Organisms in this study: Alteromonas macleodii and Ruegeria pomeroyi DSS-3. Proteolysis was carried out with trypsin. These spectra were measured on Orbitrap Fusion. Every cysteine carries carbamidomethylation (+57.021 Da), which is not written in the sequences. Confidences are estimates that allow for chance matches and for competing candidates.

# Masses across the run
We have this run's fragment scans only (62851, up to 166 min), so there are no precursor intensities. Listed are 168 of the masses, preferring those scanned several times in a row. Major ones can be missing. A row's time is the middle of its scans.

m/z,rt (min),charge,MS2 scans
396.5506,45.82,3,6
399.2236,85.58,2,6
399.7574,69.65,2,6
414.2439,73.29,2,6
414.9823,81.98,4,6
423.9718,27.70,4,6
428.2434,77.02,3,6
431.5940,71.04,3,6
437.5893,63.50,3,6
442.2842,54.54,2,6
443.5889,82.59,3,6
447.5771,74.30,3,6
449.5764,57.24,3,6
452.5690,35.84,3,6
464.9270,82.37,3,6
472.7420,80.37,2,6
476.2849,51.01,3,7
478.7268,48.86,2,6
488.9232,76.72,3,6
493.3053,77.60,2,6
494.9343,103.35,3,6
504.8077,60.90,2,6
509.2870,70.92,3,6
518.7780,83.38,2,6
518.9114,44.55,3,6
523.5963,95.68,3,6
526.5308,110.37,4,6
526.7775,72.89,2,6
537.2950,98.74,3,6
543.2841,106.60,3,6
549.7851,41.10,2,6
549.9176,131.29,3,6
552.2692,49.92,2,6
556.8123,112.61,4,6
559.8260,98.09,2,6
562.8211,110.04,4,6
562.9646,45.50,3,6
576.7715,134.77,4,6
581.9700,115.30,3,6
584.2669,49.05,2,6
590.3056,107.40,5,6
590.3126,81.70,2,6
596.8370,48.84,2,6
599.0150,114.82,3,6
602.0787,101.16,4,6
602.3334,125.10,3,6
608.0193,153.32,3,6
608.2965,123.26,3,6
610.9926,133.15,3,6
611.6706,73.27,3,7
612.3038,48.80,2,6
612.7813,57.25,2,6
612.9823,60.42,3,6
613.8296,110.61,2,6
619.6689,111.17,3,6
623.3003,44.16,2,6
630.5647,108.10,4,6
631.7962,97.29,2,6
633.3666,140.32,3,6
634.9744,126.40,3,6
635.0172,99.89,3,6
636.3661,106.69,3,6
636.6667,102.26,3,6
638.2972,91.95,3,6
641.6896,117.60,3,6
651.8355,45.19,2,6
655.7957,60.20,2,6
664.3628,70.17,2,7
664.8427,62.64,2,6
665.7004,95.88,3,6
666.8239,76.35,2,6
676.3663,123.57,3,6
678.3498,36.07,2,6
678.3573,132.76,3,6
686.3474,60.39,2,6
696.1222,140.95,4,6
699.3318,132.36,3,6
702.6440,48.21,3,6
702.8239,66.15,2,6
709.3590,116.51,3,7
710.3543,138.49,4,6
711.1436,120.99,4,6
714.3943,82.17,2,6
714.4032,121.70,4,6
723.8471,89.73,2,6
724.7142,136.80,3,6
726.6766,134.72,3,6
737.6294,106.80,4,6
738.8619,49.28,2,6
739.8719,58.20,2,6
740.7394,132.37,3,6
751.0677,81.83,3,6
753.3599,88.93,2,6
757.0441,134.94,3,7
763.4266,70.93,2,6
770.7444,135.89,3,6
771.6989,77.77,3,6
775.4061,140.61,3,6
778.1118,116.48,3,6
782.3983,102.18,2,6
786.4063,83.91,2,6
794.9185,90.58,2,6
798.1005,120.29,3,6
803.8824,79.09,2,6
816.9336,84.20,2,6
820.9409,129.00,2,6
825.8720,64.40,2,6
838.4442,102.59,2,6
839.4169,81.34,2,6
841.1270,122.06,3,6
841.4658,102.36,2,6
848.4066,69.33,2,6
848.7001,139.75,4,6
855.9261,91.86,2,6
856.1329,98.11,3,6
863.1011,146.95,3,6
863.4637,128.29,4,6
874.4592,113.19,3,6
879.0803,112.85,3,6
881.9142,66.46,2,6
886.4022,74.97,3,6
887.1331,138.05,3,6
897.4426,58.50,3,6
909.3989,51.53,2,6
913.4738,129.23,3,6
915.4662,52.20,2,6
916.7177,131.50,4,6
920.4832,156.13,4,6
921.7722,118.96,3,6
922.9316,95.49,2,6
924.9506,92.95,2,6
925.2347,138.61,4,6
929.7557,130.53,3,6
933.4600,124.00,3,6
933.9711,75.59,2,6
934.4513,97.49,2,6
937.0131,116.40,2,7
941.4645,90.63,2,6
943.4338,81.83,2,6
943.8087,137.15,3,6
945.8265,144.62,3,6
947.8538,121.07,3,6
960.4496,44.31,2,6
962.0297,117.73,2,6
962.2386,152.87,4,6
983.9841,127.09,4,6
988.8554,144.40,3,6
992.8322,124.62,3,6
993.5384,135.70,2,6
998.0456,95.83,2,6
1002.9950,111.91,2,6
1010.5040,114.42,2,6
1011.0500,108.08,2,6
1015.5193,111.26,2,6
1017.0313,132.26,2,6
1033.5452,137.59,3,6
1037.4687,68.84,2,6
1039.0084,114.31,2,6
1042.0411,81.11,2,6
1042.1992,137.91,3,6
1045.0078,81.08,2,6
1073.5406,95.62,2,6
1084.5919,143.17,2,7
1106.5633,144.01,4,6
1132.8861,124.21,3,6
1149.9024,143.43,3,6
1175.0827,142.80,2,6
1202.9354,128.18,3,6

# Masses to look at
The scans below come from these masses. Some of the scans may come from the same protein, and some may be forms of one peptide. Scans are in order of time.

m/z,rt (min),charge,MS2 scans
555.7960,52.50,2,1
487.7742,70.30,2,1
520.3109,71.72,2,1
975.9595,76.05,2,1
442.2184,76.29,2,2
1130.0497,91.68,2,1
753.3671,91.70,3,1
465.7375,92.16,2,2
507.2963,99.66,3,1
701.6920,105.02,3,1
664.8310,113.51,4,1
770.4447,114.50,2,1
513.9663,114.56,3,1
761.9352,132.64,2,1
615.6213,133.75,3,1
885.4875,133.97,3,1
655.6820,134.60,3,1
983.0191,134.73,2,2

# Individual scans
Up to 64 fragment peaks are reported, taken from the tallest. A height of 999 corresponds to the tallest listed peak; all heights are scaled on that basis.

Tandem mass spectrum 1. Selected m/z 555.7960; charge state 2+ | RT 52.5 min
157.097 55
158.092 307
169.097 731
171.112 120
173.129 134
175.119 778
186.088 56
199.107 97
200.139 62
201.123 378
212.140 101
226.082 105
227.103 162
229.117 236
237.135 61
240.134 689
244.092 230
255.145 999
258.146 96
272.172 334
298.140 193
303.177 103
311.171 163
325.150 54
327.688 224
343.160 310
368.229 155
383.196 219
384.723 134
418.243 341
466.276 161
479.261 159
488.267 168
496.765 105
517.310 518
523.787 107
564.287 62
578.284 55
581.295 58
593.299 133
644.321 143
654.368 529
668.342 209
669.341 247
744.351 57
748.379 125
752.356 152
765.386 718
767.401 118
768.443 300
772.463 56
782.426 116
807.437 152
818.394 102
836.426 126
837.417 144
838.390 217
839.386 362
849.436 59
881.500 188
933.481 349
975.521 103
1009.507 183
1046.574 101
Likeliest peptide: QDVPPLASQR
Assignment confidence: high, 90%
Peak annotations: 175.119 is y1; 303.177 is y2; 768.443 is y7; 384.723 is y7²⁺; 244.092 is b2; 343.160 is b3; 158.092 is y1-NH3; 327.688 is y6-NH3²⁺; 226.082 is b2-H2O; 325.150 is b3-H2O

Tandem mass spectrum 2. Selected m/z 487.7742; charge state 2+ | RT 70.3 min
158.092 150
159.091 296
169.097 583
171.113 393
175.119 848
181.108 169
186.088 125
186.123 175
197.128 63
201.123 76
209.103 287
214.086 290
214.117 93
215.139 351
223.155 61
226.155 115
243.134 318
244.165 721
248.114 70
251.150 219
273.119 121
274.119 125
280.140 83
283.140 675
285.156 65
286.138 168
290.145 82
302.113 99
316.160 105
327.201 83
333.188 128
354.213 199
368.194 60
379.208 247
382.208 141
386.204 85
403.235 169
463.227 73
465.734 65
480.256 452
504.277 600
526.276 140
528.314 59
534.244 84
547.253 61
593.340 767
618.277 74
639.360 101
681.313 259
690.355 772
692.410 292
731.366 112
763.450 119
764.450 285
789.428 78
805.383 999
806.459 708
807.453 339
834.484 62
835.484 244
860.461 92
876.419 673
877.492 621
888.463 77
Likeliest peptide: PANVLFSAR
Assignment confidence: very high, 99%
Peak annotations: 175.119 is y1; 333.188 is y3; 480.256 is y4; 593.340 is y5; 692.410 is y6; 877.492 is y8; 169.097 is b2; 283.140 is b3; 382.208 is b4; 158.092 is y1-NH3; 316.160 is y3-NH3; 463.227 is y4-NH3; 789.428 is y7-NH3; 860.461 is y8-NH3; 354.213 is a4; 285.156 is int. ANV; 327.201 is int. NVL
Likely also present: VADWTLDR/2 at m/z 488.25, with 171.113 is b2; 286.138 is b3; 290.145 is y2; 504.277 is y4; 690.355 is y5; 805.383 is y6; 876.419 is y7

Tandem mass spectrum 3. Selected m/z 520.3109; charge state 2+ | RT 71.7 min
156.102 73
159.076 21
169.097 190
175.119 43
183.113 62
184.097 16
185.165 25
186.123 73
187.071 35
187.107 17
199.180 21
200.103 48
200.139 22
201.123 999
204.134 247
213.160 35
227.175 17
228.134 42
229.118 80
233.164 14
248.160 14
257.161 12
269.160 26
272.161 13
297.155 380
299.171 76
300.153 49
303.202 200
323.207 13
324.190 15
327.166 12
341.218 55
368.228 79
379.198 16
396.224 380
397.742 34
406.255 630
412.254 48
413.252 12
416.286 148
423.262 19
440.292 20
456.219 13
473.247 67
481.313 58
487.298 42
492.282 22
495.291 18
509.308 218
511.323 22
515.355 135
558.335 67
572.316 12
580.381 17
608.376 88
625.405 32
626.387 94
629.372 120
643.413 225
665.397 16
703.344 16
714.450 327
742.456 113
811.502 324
Likeliest peptide: DIPAQVIVGK
Assignment confidence: very high, 99%
Peak annotations: 204.134 is y2; 303.202 is y3; 416.286 is y4; 515.355 is y5; 643.413 is y6; 714.450 is y7; 811.502 is y8; 406.255 is y8²⁺; 229.118 is b2; 186.123 is y2-H2O; 187.107 is y2-NH3; 626.387 is y6-NH3; 397.742 is y8-NH3²⁺; 379.198 is b4-H2O; 201.123 is a2; 169.097 is int. PA; 185.165 is int. VI-CO; 200.103 is int. AQ; 200.139 is int. QV-CO; 213.160 is int. VI; 228.134 is int. QV; 297.155 is int. PAQ; 299.171 is int. AQV; 341.218 is int. QVI; 396.224 is int. PAQV; 412.254 is int. AQVI; 509.308 is int. PAQVI; 608.376 is int. PAQVIV
Likely also present: DAILAAGGVVR/2 at m/z 521.31, with 175.119 is y1; 187.071 is b2; 300.153 is b3; 487.298 is y5; 558.335 is y6; 629.372 is y7; 742.456 is y8

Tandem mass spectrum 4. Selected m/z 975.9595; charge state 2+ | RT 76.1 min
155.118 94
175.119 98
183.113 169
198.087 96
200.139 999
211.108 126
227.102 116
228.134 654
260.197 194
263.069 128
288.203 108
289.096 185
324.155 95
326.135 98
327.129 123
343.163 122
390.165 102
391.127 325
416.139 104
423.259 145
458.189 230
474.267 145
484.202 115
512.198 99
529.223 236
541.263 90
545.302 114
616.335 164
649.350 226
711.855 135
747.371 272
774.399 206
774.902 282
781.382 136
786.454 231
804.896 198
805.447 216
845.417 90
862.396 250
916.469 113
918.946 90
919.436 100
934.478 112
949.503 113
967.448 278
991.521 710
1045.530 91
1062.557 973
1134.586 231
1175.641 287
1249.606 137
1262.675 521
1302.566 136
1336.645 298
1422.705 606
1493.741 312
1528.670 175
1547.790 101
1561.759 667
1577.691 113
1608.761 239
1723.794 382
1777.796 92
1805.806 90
Likeliest peptide: NLDDACSIAGERPEYIK
Assignment confidence: very high, 99%
Peak annotations: 260.197 is y2; 423.259 is y3; 649.350 is y5; 805.447 is y6; 991.521 is y8; 1062.557 is y9; 1175.641 is y10; 1262.675 is y11; 1422.705 is y12; 711.855 is y12²⁺; 1493.741 is y13; 747.371 is y13²⁺; 1608.761 is y14; 804.896 is y14²⁺; 1723.794 is y15; 862.396 is y15²⁺; 918.946 is y16²⁺; 228.134 is b2; 343.163 is b3; 458.189 is b4; 529.223 is b5; 1302.566 is b12; 1528.670 is b14; 1045.530 is y9-NH3; 211.108 is b2-NH3; 326.135 is b3-NH3; 512.198 is b5-NH3; 200.139 is a2; 967.448 is parent-NH3²⁺; 227.102 is int. PE; 390.165 is int. PEY

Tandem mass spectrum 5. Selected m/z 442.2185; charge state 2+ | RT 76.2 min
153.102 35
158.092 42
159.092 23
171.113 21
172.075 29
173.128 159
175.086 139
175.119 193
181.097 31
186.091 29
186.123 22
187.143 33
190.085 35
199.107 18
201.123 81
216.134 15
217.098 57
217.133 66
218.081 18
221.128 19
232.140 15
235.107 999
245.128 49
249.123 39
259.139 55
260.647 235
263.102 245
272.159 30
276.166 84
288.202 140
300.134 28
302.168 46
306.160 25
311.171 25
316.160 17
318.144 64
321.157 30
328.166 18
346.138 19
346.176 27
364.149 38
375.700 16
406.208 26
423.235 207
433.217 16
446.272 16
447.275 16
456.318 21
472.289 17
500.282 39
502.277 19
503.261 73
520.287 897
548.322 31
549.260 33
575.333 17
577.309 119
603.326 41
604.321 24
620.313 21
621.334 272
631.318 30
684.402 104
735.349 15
Likeliest peptide: DFTPFTR
Assignment confidence: very high, 99%
Peak annotations: 175.119 is y1; 276.166 is y2; 423.235 is y3; 520.287 is y4; 260.647 is y4²⁺; 621.334 is y5; 311.171 is y5²⁺; 263.102 is b2; 364.149 is b3; 158.092 is y1-NH3; 259.139 is y2-NH3; 406.208 is y3-NH3; 502.277 is y4-H2O; 503.261 is y4-NH3; 603.326 is y5-H2O; 302.168 is y5-H2O²⁺; 375.700 is y6-H2O²⁺; 346.138 is b3-H2O; 235.107 is a2; 433.217 is parent-H2O²⁺; 171.113 is int. TP-CO; 181.097 is int. TP-H2O; 199.107 is int. TP; 217.133 is int. PF-CO; 221.128 is int. FT-CO; 245.128 is int. PF; 249.123 is int. FT; 328.166 is int. FTP-H2O; 346.176 is int. FTP

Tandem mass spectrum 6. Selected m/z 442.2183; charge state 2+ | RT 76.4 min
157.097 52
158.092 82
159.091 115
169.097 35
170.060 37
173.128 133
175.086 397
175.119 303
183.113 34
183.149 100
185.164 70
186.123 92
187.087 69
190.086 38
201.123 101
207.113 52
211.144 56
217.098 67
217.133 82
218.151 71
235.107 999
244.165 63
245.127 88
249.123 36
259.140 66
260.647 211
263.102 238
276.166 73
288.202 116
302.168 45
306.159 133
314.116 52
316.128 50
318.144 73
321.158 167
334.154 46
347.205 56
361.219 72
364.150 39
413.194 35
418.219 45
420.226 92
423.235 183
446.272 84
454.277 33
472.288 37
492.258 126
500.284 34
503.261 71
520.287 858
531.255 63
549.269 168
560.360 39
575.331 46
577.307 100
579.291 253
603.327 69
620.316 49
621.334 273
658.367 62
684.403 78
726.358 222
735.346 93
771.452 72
Same precursor as scan 5 and at about the same time. The peaks in common include scan 5's b2, b3, y1, y2, y3, y4, y4²⁺ and y5.
Likeliest peptide: DFTPFTR
Assignment confidence: very high, 99%
Peak annotations: 175.119 is y1; 276.166 is y2; 423.235 is y3; 520.287 is y4; 260.647 is y4²⁺; 621.334 is y5; 263.102 is b2; 364.150 is b3; 158.092 is y1-NH3; 259.140 is y2-NH3; 503.261 is y4-NH3; 603.327 is y5-H2O; 302.168 is y5-H2O²⁺; 235.107 is a2; 217.133 is int. PF-CO; 245.127 is int. PF; 249.123 is int. FT
Likely also present: GVFSMVSR/2 at m/z 441.73, with 157.097 is b2; 361.219 is y3; 492.258 is y4; 579.291 is y5; 726.358 is y6

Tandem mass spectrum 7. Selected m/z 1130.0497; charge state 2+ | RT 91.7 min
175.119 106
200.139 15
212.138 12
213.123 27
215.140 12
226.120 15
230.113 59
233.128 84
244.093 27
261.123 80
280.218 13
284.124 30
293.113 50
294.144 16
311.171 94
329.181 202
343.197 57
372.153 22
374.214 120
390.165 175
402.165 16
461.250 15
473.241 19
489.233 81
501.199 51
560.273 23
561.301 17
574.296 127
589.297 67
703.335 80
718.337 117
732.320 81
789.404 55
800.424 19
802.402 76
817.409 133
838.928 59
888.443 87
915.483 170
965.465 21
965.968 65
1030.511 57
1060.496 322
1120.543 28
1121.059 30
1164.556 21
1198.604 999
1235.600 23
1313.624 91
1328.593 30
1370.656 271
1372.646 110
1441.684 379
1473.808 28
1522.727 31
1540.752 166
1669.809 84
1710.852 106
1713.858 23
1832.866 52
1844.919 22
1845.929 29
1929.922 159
Likeliest peptide: KAEPYEVAGDPADIVEAEAQR picked at isotope +1
Assignment confidence: very high, 99%
Peak annotations: 175.119 is y1; 374.214 is y3; 574.296 is y5; 703.335 is y6; 802.402 is y7; 915.483 is y8; 1030.511 is y9; 1198.604 is y11; 1313.624 is y12; 1370.656 is y13; 1441.684 is y14; 1540.752 is y15; 1669.809 is y16; 1832.866 is y17; 1929.922 is y18; 965.465 is y18²⁺; 200.139 is b2; 329.181 is b3; 589.297 is b5; 718.337 is b6; 817.409 is b7; 888.443 is b8; 1060.496 is b10; 1522.727 is y15-H2O; 311.171 is b3-H2O; 561.301 is a5; 1120.543 is parent-H2O²⁺; 233.128 is int. PY-CO; 244.093 is int. AGD; 261.123 is int. PY; 284.124 is int. DPA; 293.113 is int. YE; 372.153 is int. EPY-H2O; 390.165 is int. EPY; 489.233 is int. PYEV; 560.273 is int. PYEVA; 965.968 is y18²⁺ iso1

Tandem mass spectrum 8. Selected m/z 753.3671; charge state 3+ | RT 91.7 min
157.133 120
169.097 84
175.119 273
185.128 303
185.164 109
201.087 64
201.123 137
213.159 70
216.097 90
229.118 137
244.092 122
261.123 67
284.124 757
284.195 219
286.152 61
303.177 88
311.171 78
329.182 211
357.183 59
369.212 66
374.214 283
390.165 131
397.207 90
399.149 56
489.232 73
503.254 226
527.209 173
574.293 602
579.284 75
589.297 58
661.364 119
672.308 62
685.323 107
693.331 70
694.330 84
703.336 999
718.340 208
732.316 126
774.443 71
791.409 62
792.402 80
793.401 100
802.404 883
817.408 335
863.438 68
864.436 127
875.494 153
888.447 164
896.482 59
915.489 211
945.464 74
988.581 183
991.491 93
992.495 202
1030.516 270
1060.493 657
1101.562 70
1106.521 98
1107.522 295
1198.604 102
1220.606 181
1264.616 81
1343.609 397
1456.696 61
Likeliest peptide: KAEPYEVAGDPADIVEAEAQR
Assignment confidence: very high, 99%
Peak annotations: 175.119 is y1; 303.177 is y2; 374.214 is y3; 503.254 is y4; 574.293 is y5; 703.336 is y6; 802.404 is y7; 915.489 is y8; 1030.516 is y9; 1198.604 is y11; 329.182 is b3; 589.297 is b5; 718.340 is b6; 817.408 is b7; 888.447 is b8; 945.464 is b9; 1060.493 is b10; 1343.609 is b13; 672.308 is b13²⁺; 1456.696 is b14; 286.152 is y2-NH3; 685.323 is y6-H2O; 311.171 is b3-H2O; 169.097 is int. PA; 185.164 is int. IV-CO; 201.087 is int. AE; 201.123 is int. EV-CO; 213.159 is int. IV; 229.118 is int. EV; 244.092 is int. AGD; 261.123 is int. PY; 284.124 is int. DPA; 390.165 is int. EPY; 397.207 is int. PADI; 399.149 is int. DPAD; 489.232 is int. PYEV
Likely also present: ALVIDGAAVNEGFAR/2 at m/z 751.90, with 185.128 is b2; 284.195 is b3; 579.284 is y5; 693.331 is y6; 792.402 is y7; 863.438 is y8; 991.491 is y10; 1106.521 is y11

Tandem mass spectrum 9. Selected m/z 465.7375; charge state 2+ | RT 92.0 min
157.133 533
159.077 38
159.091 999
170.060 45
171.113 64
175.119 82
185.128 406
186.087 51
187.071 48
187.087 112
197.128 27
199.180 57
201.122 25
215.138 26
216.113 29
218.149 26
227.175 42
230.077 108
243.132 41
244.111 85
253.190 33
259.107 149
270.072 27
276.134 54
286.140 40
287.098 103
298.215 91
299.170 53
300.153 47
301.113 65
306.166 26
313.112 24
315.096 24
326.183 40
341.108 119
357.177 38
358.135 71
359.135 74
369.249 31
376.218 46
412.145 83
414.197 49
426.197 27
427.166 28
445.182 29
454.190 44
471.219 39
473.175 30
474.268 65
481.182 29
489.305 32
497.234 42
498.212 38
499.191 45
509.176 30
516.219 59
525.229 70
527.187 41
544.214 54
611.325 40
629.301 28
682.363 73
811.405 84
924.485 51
Likeliest peptide: ALIANDGWA
Assignment confidence: high, 85%
Peak annotations: 276.134 is y2; 185.128 is b2; 298.215 is b3; 369.249 is b4; 544.214 is y5-H2O; 157.133 is a2; 186.087 is int. AN; 199.180 is int. LI-CO; 227.175 is int. LI; 230.077 is int. ND; 287.098 is int. NDG; 299.170 is int. IAN; 301.113 is int. AND; 358.135 is int. ANDG; 359.135 is int. DGW; 414.197 is int. IAND; 473.175 is int. NDGW; 159.091 is imm W
Likely also present: GLDALIEAHGLER/3 at m/z 465.25, with 171.113 is b2; 175.119 is y1; 286.140 is b3; 357.177 is b4; 474.268 is y4; 611.325 is y5; 682.363 is y6; 811.405 is y7; 924.485 is y8

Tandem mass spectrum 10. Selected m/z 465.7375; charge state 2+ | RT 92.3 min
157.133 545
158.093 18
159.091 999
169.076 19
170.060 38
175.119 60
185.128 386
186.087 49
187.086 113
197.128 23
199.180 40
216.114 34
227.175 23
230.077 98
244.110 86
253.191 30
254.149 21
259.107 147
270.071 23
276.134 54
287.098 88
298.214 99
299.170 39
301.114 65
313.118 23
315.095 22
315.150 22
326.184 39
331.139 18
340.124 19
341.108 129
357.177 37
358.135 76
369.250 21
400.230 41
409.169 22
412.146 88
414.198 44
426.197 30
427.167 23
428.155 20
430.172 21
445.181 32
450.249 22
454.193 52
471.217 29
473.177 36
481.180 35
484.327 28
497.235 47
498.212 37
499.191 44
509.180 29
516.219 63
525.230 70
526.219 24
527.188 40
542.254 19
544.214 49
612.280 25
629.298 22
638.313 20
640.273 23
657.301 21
The same precursor as scan 9 and at about the same time. The peaks in common include that scan's b2, b3, b4 and y2.
Likeliest peptide: ALIANDGWA
Assignment confidence: high, 90%
Peak annotations: 276.134 is y2; 185.128 is b2; 298.214 is b3; 369.250 is b4; 430.172 is y4-H2O; 544.214 is y5-H2O; 638.313 is b7-NH3; 157.133 is a2; 158.093 is int. AN-CO; 186.087 is int. AN; 199.180 is int. LI-CO; 216.114 is int. GW-CO; 227.175 is int. LI; 230.077 is int. ND; 244.110 is int. GW; 287.098 is int. NDG; 299.170 is int. IAN; 301.114 is int. AND; 358.135 is int. ANDG; 414.198 is int. IAND; 473.177 is int. NDGW; 159.091 is imm W

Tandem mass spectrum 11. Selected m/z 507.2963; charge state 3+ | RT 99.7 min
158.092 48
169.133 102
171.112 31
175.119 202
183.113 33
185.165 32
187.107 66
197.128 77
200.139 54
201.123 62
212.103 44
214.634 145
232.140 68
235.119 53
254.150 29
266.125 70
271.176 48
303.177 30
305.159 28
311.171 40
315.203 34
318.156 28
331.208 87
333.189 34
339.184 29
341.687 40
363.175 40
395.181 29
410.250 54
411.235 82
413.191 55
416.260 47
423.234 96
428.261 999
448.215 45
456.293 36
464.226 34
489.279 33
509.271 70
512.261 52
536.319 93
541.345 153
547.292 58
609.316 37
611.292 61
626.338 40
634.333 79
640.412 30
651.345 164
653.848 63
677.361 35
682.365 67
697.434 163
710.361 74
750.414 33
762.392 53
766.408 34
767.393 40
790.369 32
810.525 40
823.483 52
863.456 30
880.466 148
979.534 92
Likeliest peptide: TPHQFVLGVIPVGR
Assignment confidence: very high, 99%
Peak annotations: 175.119 is y1; 232.140 is y2; 331.208 is y3; 428.261 is y4; 214.634 is y4²⁺; 541.345 is y5; 271.176 is y5²⁺; 640.412 is y6; 697.434 is y7; 810.525 is y8; 464.226 is b4; 611.292 is b5; 710.361 is b6; 880.466 is b8; 979.534 is b9; 158.092 is y1-NH3; 410.250 is y4-H2O; 411.235 is y4-NH3; 318.156 is b3-H2O; 171.112 is a2; 682.365 is a6; 235.119 is int. PH; 254.150 is int. PVG; 266.125 is int. HQ; 363.175 is int. PHQ; 413.191 is int. HQF; 512.261 is int. HQFV; 609.316 is int. PHQFV
Likely also present: VPTPNVSAVDLTFR/3 at m/z 505.94, with 197.128 is b2; 423.234 is y3; 509.271 is b5; 536.319 is y4; 651.345 is y5; 750.414 is y6; 766.408 is b8

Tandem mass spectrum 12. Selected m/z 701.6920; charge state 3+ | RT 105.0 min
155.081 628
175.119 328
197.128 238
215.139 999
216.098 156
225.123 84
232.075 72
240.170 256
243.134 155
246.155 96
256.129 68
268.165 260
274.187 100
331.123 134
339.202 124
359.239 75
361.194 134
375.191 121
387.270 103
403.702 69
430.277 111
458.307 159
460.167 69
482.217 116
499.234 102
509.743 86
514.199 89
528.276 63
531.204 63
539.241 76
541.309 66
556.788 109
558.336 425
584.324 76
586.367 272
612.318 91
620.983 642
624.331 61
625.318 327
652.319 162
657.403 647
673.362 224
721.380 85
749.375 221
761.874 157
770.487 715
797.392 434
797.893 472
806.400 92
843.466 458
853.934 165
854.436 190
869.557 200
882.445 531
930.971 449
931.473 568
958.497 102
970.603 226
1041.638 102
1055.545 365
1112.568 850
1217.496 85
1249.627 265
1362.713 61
Likeliest peptide: ELPGIACLHGPDGLDQALAR
Assignment confidence: very high, 99%
Peak annotations: 175.119 is y1; 246.155 is y2; 359.239 is y3; 430.277 is y4; 558.336 is y5; 673.362 is y6; 843.466 is y8; 958.497 is y9; 1055.545 is y10; 528.276 is y10²⁺; 1112.568 is y11; 556.788 is y11²⁺; 1249.627 is y12; 625.318 is y12²⁺; 1362.713 is y13; 761.874 is y14²⁺; 797.392 is y15²⁺; 853.934 is y16²⁺; 882.445 is y17²⁺; 930.971 is y18²⁺; 620.983 is y18³⁺; 243.134 is b2; 854.436 is b8; 541.309 is y5-NH3; 225.123 is b2-H2O; 215.139 is a2; 155.081 is int. PG; 232.075 is int. AC; 268.165 is int. LPG; 339.202 is int. PGIA; 482.217 is int. ACLH; 499.234 is int. PGIAC; 612.318 is int. PGIACL; 797.893 is y15²⁺ iso1; 931.473 is y18²⁺ iso1
Likely also present: TNDEAGDGTTTATVLAQAIVR/3 at m/z 702.02, with 216.098 is b2; 274.187 is y2; 331.123 is b3; 387.270 is y3; 458.307 is y4; 460.167 is b4; 531.204 is b5; 586.367 is y5; 657.403 is y6; 770.487 is y7; 869.557 is y8; 970.603 is y9; 1041.638 is y10

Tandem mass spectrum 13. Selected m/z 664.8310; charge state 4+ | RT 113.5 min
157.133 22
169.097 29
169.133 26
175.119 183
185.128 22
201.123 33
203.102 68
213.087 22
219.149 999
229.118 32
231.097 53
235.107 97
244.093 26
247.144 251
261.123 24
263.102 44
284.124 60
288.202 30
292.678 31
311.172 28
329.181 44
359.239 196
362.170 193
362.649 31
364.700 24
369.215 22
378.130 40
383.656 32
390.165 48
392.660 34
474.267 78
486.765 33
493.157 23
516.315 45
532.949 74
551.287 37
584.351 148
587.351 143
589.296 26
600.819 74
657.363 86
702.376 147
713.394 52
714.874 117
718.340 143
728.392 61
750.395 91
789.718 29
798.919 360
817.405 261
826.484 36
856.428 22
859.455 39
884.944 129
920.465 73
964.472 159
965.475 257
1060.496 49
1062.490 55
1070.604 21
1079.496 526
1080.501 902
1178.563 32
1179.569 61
Against scan 8, this peptide measures about 398.22 Da heavier. Shared peaks include scan 8's b3, b5, b6, b7, b10 and y1.
Likeliest peptide: KAEPYEVAGDPADIVEAEAQRLER
Assignment confidence: high, 90%
Peak annotations: 175.119 is y1; 486.765 is y8²⁺; 551.287 is y9²⁺; 600.819 is y10²⁺; 657.363 is y11²⁺; 714.874 is y12²⁺; 750.395 is y13²⁺; 798.919 is y14²⁺; 532.949 is y14³⁺; 856.428 is y15²⁺; 884.944 is y16²⁺; 920.465 is y17²⁺; 329.181 is b3; 589.296 is b5; 718.340 is b6; 817.405 is b7; 1060.496 is b10; 311.172 is b3-H2O; 244.093 is int. AGD; 284.124 is int. DPA; 390.165 is int. EPY
Likely also present: FVDFDDLDALR/2 at m/z 663.32, with 247.144 is b2; 288.202 is y2; 359.239 is y3; 362.170 is b3; 474.267 is y4; 587.351 is y5; 702.376 is y6; 964.472 is y8; 1079.496 is y9; 1178.563 is y10

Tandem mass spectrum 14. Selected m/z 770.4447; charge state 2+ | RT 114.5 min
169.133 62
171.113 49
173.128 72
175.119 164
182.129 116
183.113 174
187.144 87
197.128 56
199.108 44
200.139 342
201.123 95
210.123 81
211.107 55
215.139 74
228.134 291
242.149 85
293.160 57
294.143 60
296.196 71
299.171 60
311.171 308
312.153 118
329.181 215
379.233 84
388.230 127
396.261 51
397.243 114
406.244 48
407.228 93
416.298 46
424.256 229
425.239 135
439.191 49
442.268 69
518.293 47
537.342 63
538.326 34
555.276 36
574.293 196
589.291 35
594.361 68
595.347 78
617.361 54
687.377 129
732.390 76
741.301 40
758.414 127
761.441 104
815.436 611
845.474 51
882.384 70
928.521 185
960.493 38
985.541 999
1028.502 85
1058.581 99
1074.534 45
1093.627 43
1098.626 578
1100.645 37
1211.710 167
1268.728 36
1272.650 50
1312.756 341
Likeliest peptide: QVTILGLGALGEAAAR
Assignment confidence: very high, 99%
Peak annotations: 175.119 is y1; 388.230 is y4; 574.293 is y6; 687.377 is y7; 758.414 is y8; 815.436 is y9; 928.521 is y10; 985.541 is y11; 1098.626 is y12; 1211.710 is y13; 1312.756 is y14; 228.134 is b2; 329.181 is b3; 442.268 is b4; 210.123 is b2-H2O; 211.107 is b2-NH3; 311.171 is b3-H2O; 312.153 is b3-NH3; 424.256 is b4-H2O; 425.239 is b4-NH3; 537.342 is b5-H2O; 538.326 is b5-NH3; 594.361 is b6-H2O; 595.347 is b6-NH3; 200.139 is a2; 761.441 is parent-H2O²⁺; 171.113 is int. LG; 173.128 is int. VT-CO; 183.113 is int. VT-H2O; 187.144 is int. TI-CO; 197.128 is int. TI-H2O; 201.123 is int. VT; 215.139 is int. TI; 242.149 is int. LGA; 299.171 is int. GLGA
Likely also present: EGGNVLLLDEPTNDLDVETLR/3 at m/z 771.39, with 518.293 is y4; 617.361 is y5; 732.390 is y6; 845.474 is y7; 960.493 is y8; 1074.534 is y9

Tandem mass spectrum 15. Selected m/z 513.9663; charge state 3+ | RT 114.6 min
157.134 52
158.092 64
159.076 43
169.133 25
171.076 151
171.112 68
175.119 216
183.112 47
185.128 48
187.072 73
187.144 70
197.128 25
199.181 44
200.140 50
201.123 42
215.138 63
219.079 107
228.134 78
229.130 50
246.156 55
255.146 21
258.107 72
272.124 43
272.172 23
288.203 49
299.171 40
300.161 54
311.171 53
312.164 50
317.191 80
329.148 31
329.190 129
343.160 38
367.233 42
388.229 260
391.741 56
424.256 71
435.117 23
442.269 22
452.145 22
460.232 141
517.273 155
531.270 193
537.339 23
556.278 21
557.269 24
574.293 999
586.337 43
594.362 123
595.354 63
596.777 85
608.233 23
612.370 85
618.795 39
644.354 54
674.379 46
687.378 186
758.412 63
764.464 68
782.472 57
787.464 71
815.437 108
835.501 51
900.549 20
Same neutral mass as scan 14, in a different charge state and at about the same time. Recurring here: that scan's b2, b4, y1, y4, y6, y7, y8 and y9.
Likeliest peptide: QVTILGLGALGEAAAR
Assignment confidence: very high, 99%
Peak annotations: 175.119 is y1; 246.156 is y2; 317.191 is y3; 388.229 is y4; 517.273 is y5; 574.293 is y6; 687.378 is y7; 758.412 is y8; 815.437 is y9; 228.134 is b2; 442.269 is b4; 612.370 is b6; 782.472 is b8; 158.092 is y1-NH3; 229.130 is y2-NH3; 556.278 is y6-H2O; 557.269 is y6-NH3; 311.171 is b3-H2O; 424.256 is b4-H2O; 537.339 is b5-H2O; 594.362 is b6-H2O; 764.464 is b8-H2O; 835.501 is b9-H2O; 200.140 is a2; 157.134 is int. AL-CO; 159.076 is int. GE-CO; 171.112 is int. LG; 183.112 is int. VT-H2O; 185.128 is int. AL; 187.072 is int. GE; 187.144 is int. TI-CO; 197.128 is int. TI-H2O; 201.123 is int. VT; 215.138 is int. TI; 258.107 is int. GEA; 272.124 is int. EAA; 299.171 is int. GLGA; 343.160 is int. EAAA

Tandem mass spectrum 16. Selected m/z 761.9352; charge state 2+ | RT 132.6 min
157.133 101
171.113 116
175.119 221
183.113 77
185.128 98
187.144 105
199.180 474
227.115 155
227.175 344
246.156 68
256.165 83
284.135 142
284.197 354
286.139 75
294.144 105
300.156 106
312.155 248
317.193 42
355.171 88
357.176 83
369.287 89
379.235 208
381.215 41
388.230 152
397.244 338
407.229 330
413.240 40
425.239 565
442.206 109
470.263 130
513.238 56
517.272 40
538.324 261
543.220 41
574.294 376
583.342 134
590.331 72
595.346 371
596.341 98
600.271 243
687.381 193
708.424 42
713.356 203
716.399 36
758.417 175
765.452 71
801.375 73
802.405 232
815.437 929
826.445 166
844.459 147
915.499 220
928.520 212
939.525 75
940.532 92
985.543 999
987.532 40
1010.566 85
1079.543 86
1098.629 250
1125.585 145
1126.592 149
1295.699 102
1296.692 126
Against scan 14, this peptide measures about 17.02 Da lighter. The peaks in common include that scan's y4, y6, y7, y8, y9, y10, y11 and y12. Shifted by that mass: scan 14's b3 to 312.155, b4 to 425.239.
Likeliest peptide: [-17.0265]-QVTILGLGALGEAAAR
Assignment confidence: very high, 99%
Peak annotations: 175.119 is y1; 246.156 is y2; 317.193 is y3; 388.230 is y4; 517.272 is y5; 574.294 is y6; 687.381 is y7; 758.417 is y8; 815.437 is y9; 928.520 is y10; 985.543 is y11; 1098.629 is y12; 312.155 is b3; 425.239 is b4; 538.324 is b5; 595.346 is b6; 708.424 is b7; 765.452 is b8; 294.144 is b3-H2O; 407.229 is b4-H2O; 183.113 is a2; 397.244 is a4; 157.133 is int. AL-CO; 171.113 is int. LG; 185.128 is int. AL; 199.180 is int. IL-CO; 227.175 is int. IL; 284.197 is int. ILG; 300.156 is int. LGE
Likely also present: GSEVGAHILSGAVLDPCGLDALIPDWKEK/4 at m/z 762.64, with 590.331 is y4; 802.405 is y6; 915.499 is y7; 1079.543 is b12

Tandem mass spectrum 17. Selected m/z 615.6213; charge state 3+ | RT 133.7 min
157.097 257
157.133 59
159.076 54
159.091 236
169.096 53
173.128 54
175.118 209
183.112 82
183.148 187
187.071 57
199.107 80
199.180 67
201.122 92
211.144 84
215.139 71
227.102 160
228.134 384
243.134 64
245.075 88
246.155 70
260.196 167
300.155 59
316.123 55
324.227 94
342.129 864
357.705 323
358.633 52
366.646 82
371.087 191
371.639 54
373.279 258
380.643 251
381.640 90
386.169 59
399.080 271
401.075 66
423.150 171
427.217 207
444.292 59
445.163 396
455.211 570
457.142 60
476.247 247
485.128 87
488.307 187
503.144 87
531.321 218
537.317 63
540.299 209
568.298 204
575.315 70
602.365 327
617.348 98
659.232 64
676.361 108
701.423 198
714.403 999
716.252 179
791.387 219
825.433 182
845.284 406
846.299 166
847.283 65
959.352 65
Likeliest peptide: none found

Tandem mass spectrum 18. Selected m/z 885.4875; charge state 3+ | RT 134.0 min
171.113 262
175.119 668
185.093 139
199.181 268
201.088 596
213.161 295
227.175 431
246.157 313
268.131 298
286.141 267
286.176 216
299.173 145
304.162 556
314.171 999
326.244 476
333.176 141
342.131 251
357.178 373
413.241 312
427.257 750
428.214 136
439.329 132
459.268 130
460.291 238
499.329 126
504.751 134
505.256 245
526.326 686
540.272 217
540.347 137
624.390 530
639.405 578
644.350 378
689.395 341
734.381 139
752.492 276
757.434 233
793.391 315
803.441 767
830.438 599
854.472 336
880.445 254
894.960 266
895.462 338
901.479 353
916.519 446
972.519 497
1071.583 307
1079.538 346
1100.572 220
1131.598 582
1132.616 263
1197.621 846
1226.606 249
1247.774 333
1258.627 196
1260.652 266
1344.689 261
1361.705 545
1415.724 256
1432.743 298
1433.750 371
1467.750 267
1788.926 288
Likeliest peptide: AEILVLLLPSTAATENTLNTQTLAR picked at isotope +1
Assignment confidence: high, 90%
Peak annotations: 175.119 is y1; 246.157 is y2; 460.291 is y4; 689.395 is y6; 803.441 is y7; 916.519 is y8; 1260.652 is y11; 1361.705 is y12; 1432.743 is y13; 1788.926 is y17; 894.960 is y17²⁺; 201.088 is b2; 314.171 is b3; 427.257 is b4; 526.326 is b5; 639.405 is b6; 752.492 is b7; 1344.689 is y12-NH3; 1415.724 is y13-NH3; 286.176 is a3; 185.093 is int. PS; 199.181 is int. IL-CO; 213.161 is int. LV; 227.175 is int. IL; 268.131 is int. PST-H2O; 286.141 is int. PST; 326.244 is int. ILV; 357.178 is int. PSTA; 428.214 is int. PSTAA; 439.329 is int. ILVL; 895.462 is y17²⁺ iso1; 1433.750 is y13 iso1

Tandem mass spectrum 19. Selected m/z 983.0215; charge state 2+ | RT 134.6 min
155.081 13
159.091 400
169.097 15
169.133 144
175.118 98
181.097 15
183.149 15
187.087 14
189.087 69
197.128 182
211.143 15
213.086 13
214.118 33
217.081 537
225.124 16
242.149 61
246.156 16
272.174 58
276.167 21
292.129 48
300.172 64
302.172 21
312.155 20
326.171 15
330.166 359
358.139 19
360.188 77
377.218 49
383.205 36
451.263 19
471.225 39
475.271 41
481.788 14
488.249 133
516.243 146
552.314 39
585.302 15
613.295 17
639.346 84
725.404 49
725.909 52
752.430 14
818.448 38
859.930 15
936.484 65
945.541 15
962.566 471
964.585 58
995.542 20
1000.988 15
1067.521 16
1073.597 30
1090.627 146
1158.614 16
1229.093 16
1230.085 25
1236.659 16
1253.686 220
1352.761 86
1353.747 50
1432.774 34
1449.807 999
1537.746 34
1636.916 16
Likeliest peptide: SELWPVYQPLISTYLR
Assignment confidence: high, 90%
Peak annotations: 175.118 is y1; 451.263 is y3; 552.314 is y4; 639.346 is y5; 752.430 is y6; 962.566 is y8; 481.788 is y8²⁺; 1090.627 is y9; 1253.686 is y10; 1352.761 is y11; 1449.807 is y12; 725.404 is y12²⁺; 818.448 is y13²⁺; 217.081 is b2; 330.166 is b3; 516.243 is b4; 613.295 is b5; 945.541 is y8-NH3; 1073.597 is y9-NH3; 1236.659 is y10-NH3; 1432.774 is y12-NH3; 312.155 is b3-H2O; 189.087 is a2; 302.172 is a3; 488.249 is a4; 585.302 is a5; 169.133 is int. PV-CO; 183.149 is int. PL-CO; 197.128 is int. PV; 211.143 is int. PL; 272.174 is int. LW-CO; 292.129 is int. YQ; 300.172 is int. LW; 383.205 is int. WPV; 159.091 is imm W; 725.909 is y12²⁺ iso1

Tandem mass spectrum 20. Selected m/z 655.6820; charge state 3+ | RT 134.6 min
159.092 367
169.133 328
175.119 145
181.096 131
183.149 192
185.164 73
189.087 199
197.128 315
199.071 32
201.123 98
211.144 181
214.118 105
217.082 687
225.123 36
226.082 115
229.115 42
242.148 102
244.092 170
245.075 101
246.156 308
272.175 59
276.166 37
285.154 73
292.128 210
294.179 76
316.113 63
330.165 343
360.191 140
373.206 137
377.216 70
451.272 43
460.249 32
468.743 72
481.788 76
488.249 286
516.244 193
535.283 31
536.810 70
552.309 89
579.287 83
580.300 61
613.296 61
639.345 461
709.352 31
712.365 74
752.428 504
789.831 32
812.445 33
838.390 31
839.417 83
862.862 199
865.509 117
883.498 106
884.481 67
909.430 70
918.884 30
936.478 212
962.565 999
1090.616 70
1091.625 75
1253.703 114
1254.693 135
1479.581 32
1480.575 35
Same neutral mass as scan 19, at another charge and at about the same time. Recurring here: that scan's b5, y1, y4, y5, y6, y8, y8²⁺ and y9.
Likeliest peptide: SELWPVYQPLISTYLR
Assignment confidence: high, 90%
Peak annotations: 175.119 is y1; 552.309 is y4; 639.345 is y5; 752.428 is y6; 865.509 is y7; 962.565 is y8; 481.788 is y8²⁺; 1090.616 is y9; 217.082 is b2; 330.165 is b3; 516.244 is b4; 613.296 is b5; 712.365 is b6; 535.283 is y4-NH3; 536.810 is y9-H2O²⁺; 199.071 is b2-H2O; 189.087 is a2; 488.249 is a4; 169.133 is int. PV-CO; 183.149 is int. PL-CO; 197.128 is int. PV; 201.123 is int. IS; 211.144 is int. PL; 292.128 is int. YQ; 360.191 is int. PVY; 159.092 is imm W; 1091.625 is y9 iso1
Likely also present: LVVKADDAAIDEALGNLAETAQDFK/4 at m/z 655.09, with 294.179 is y2; 709.352 is y6; 812.445 is b8; 838.390 is y7; 909.430 is y8

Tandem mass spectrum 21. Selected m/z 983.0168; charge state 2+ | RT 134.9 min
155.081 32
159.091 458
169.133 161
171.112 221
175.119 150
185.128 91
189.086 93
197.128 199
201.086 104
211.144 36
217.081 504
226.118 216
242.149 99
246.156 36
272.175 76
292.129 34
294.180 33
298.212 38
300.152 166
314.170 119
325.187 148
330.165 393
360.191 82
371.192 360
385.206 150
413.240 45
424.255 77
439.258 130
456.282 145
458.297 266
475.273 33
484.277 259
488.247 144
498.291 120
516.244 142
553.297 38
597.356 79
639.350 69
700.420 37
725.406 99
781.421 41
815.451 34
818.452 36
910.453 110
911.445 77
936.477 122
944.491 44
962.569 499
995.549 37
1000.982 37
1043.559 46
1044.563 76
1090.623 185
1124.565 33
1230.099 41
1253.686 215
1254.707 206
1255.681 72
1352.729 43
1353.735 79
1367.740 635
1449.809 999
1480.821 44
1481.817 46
Same neutral mass as scan 20, in a different charge state and at about the same time. The peaks in common include that scan's b2, b3, b4, y1, y5, y8 and y9.
Likeliest peptide: SELWPVYQPLISTYLR
Assignment confidence: high, 90%
Peak annotations: 175.119 is y1; 639.350 is y5; 962.569 is y8; 1090.623 is y9; 1253.686 is y10; 1449.809 is y12; 725.406 is y12²⁺; 818.452 is y13²⁺; 217.081 is b2; 330.165 is b3; 516.244 is b4; 189.086 is a2; 488.247 is a4; 169.133 is int. PV-CO; 197.128 is int. PV; 211.144 is int. PL; 226.118 is int. QP; 292.129 is int. YQ; 360.191 is int. PVY; 159.091 is imm W

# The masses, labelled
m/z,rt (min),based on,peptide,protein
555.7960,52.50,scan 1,QDVPPLASQR,D-isomer specific 2-hydroxyacid dehydrogenase family protein (Q5LWC7)
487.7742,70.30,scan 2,PANVLFSAR,D-isomer specific 2-hydroxyacid dehydrogenase family protein (Q5LWC7)
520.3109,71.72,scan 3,DIPAQVIVGK,Virulence factor domain-containing protein (Q5LSA7)
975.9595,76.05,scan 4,NLDDACSIAGERPEYIK,"Lipoprotein, putative (Q5LMZ8)"
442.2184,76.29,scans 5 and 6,DFTPFTR,D-isomer specific 2-hydroxyacid dehydrogenase family protein (Q5LWC7)
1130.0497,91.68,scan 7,KAEPYEVAGDPADIVEAEAQR picked at isotope +1,Virulence factor domain-containing protein (Q5LSA7)
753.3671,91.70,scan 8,KAEPYEVAGDPADIVEAEAQR,Virulence factor domain-containing protein (Q5LSA7)
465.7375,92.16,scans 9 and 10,ALIANDGWA,Virulence factor domain-containing protein (Q5LSA7)
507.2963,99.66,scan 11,TPHQFVLGVIPVGR,"Lipoprotein, putative (Q5LMZ8)"
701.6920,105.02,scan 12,ELPGIACLHGPDGLDQALAR,D-isomer specific 2-hydroxyacid dehydrogenase family protein (Q5LWC7)
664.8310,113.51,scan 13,KAEPYEVAGDPADIVEAEAQRLER,Virulence factor domain-containing protein (Q5LSA7)
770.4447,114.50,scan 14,QVTILGLGALGEAAAR,D-isomer specific 2-hydroxyacid dehydrogenase family protein (Q5LWC7)
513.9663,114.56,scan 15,QVTILGLGALGEAAAR,D-isomer specific 2-hydroxyacid dehydrogenase family protein (Q5LWC7)
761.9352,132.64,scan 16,[-17.0265]-QVTILGLGALGEAAAR,D-isomer specific 2-hydroxyacid dehydrogenase family protein (Q5LWC7)
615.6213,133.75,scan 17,no label,-
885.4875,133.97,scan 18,AEILVLLLPSTAATENTLNTQTLAR picked at isotope +1,D-isomer specific 2-hydroxyacid dehydrogenase family protein (Q5LWC7)
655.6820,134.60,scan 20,SELWPVYQPLISTYLR,D-isomer specific 2-hydroxyacid dehydrogenase family protein (Q5LWC7)
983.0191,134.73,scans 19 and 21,SELWPVYQPLISTYLR,D-isomer specific 2-hydroxyacid dehydrogenase family protein (Q5LWC7)

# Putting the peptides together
- Scans 1, 2, 5, 6, 12, 14, 15, 16, 18, 19, 20 and 21: 7 peptides of D-isomer specific 2-hydroxyacid dehydrogenase family protein (SPO0415, Q5LWC7). These scans cover residues 2-26, 56-62, 126-151 and 169-213 of its 310 residues.
- Scans 3, 7, 8, 9, 10 and 13: 4 peptides of Virulence factor domain-containing protein (SPO1861, Q5LSA7). These scans cover residues 11-20, 58-81 and 90-98 of its 98 residues.
- Scans 4 and 11: 2 peptides of Lipoprotein, putative (SPO3414, Q5LMZ8). These scans cover residues 27-43 and 75-88 of its 196 residues.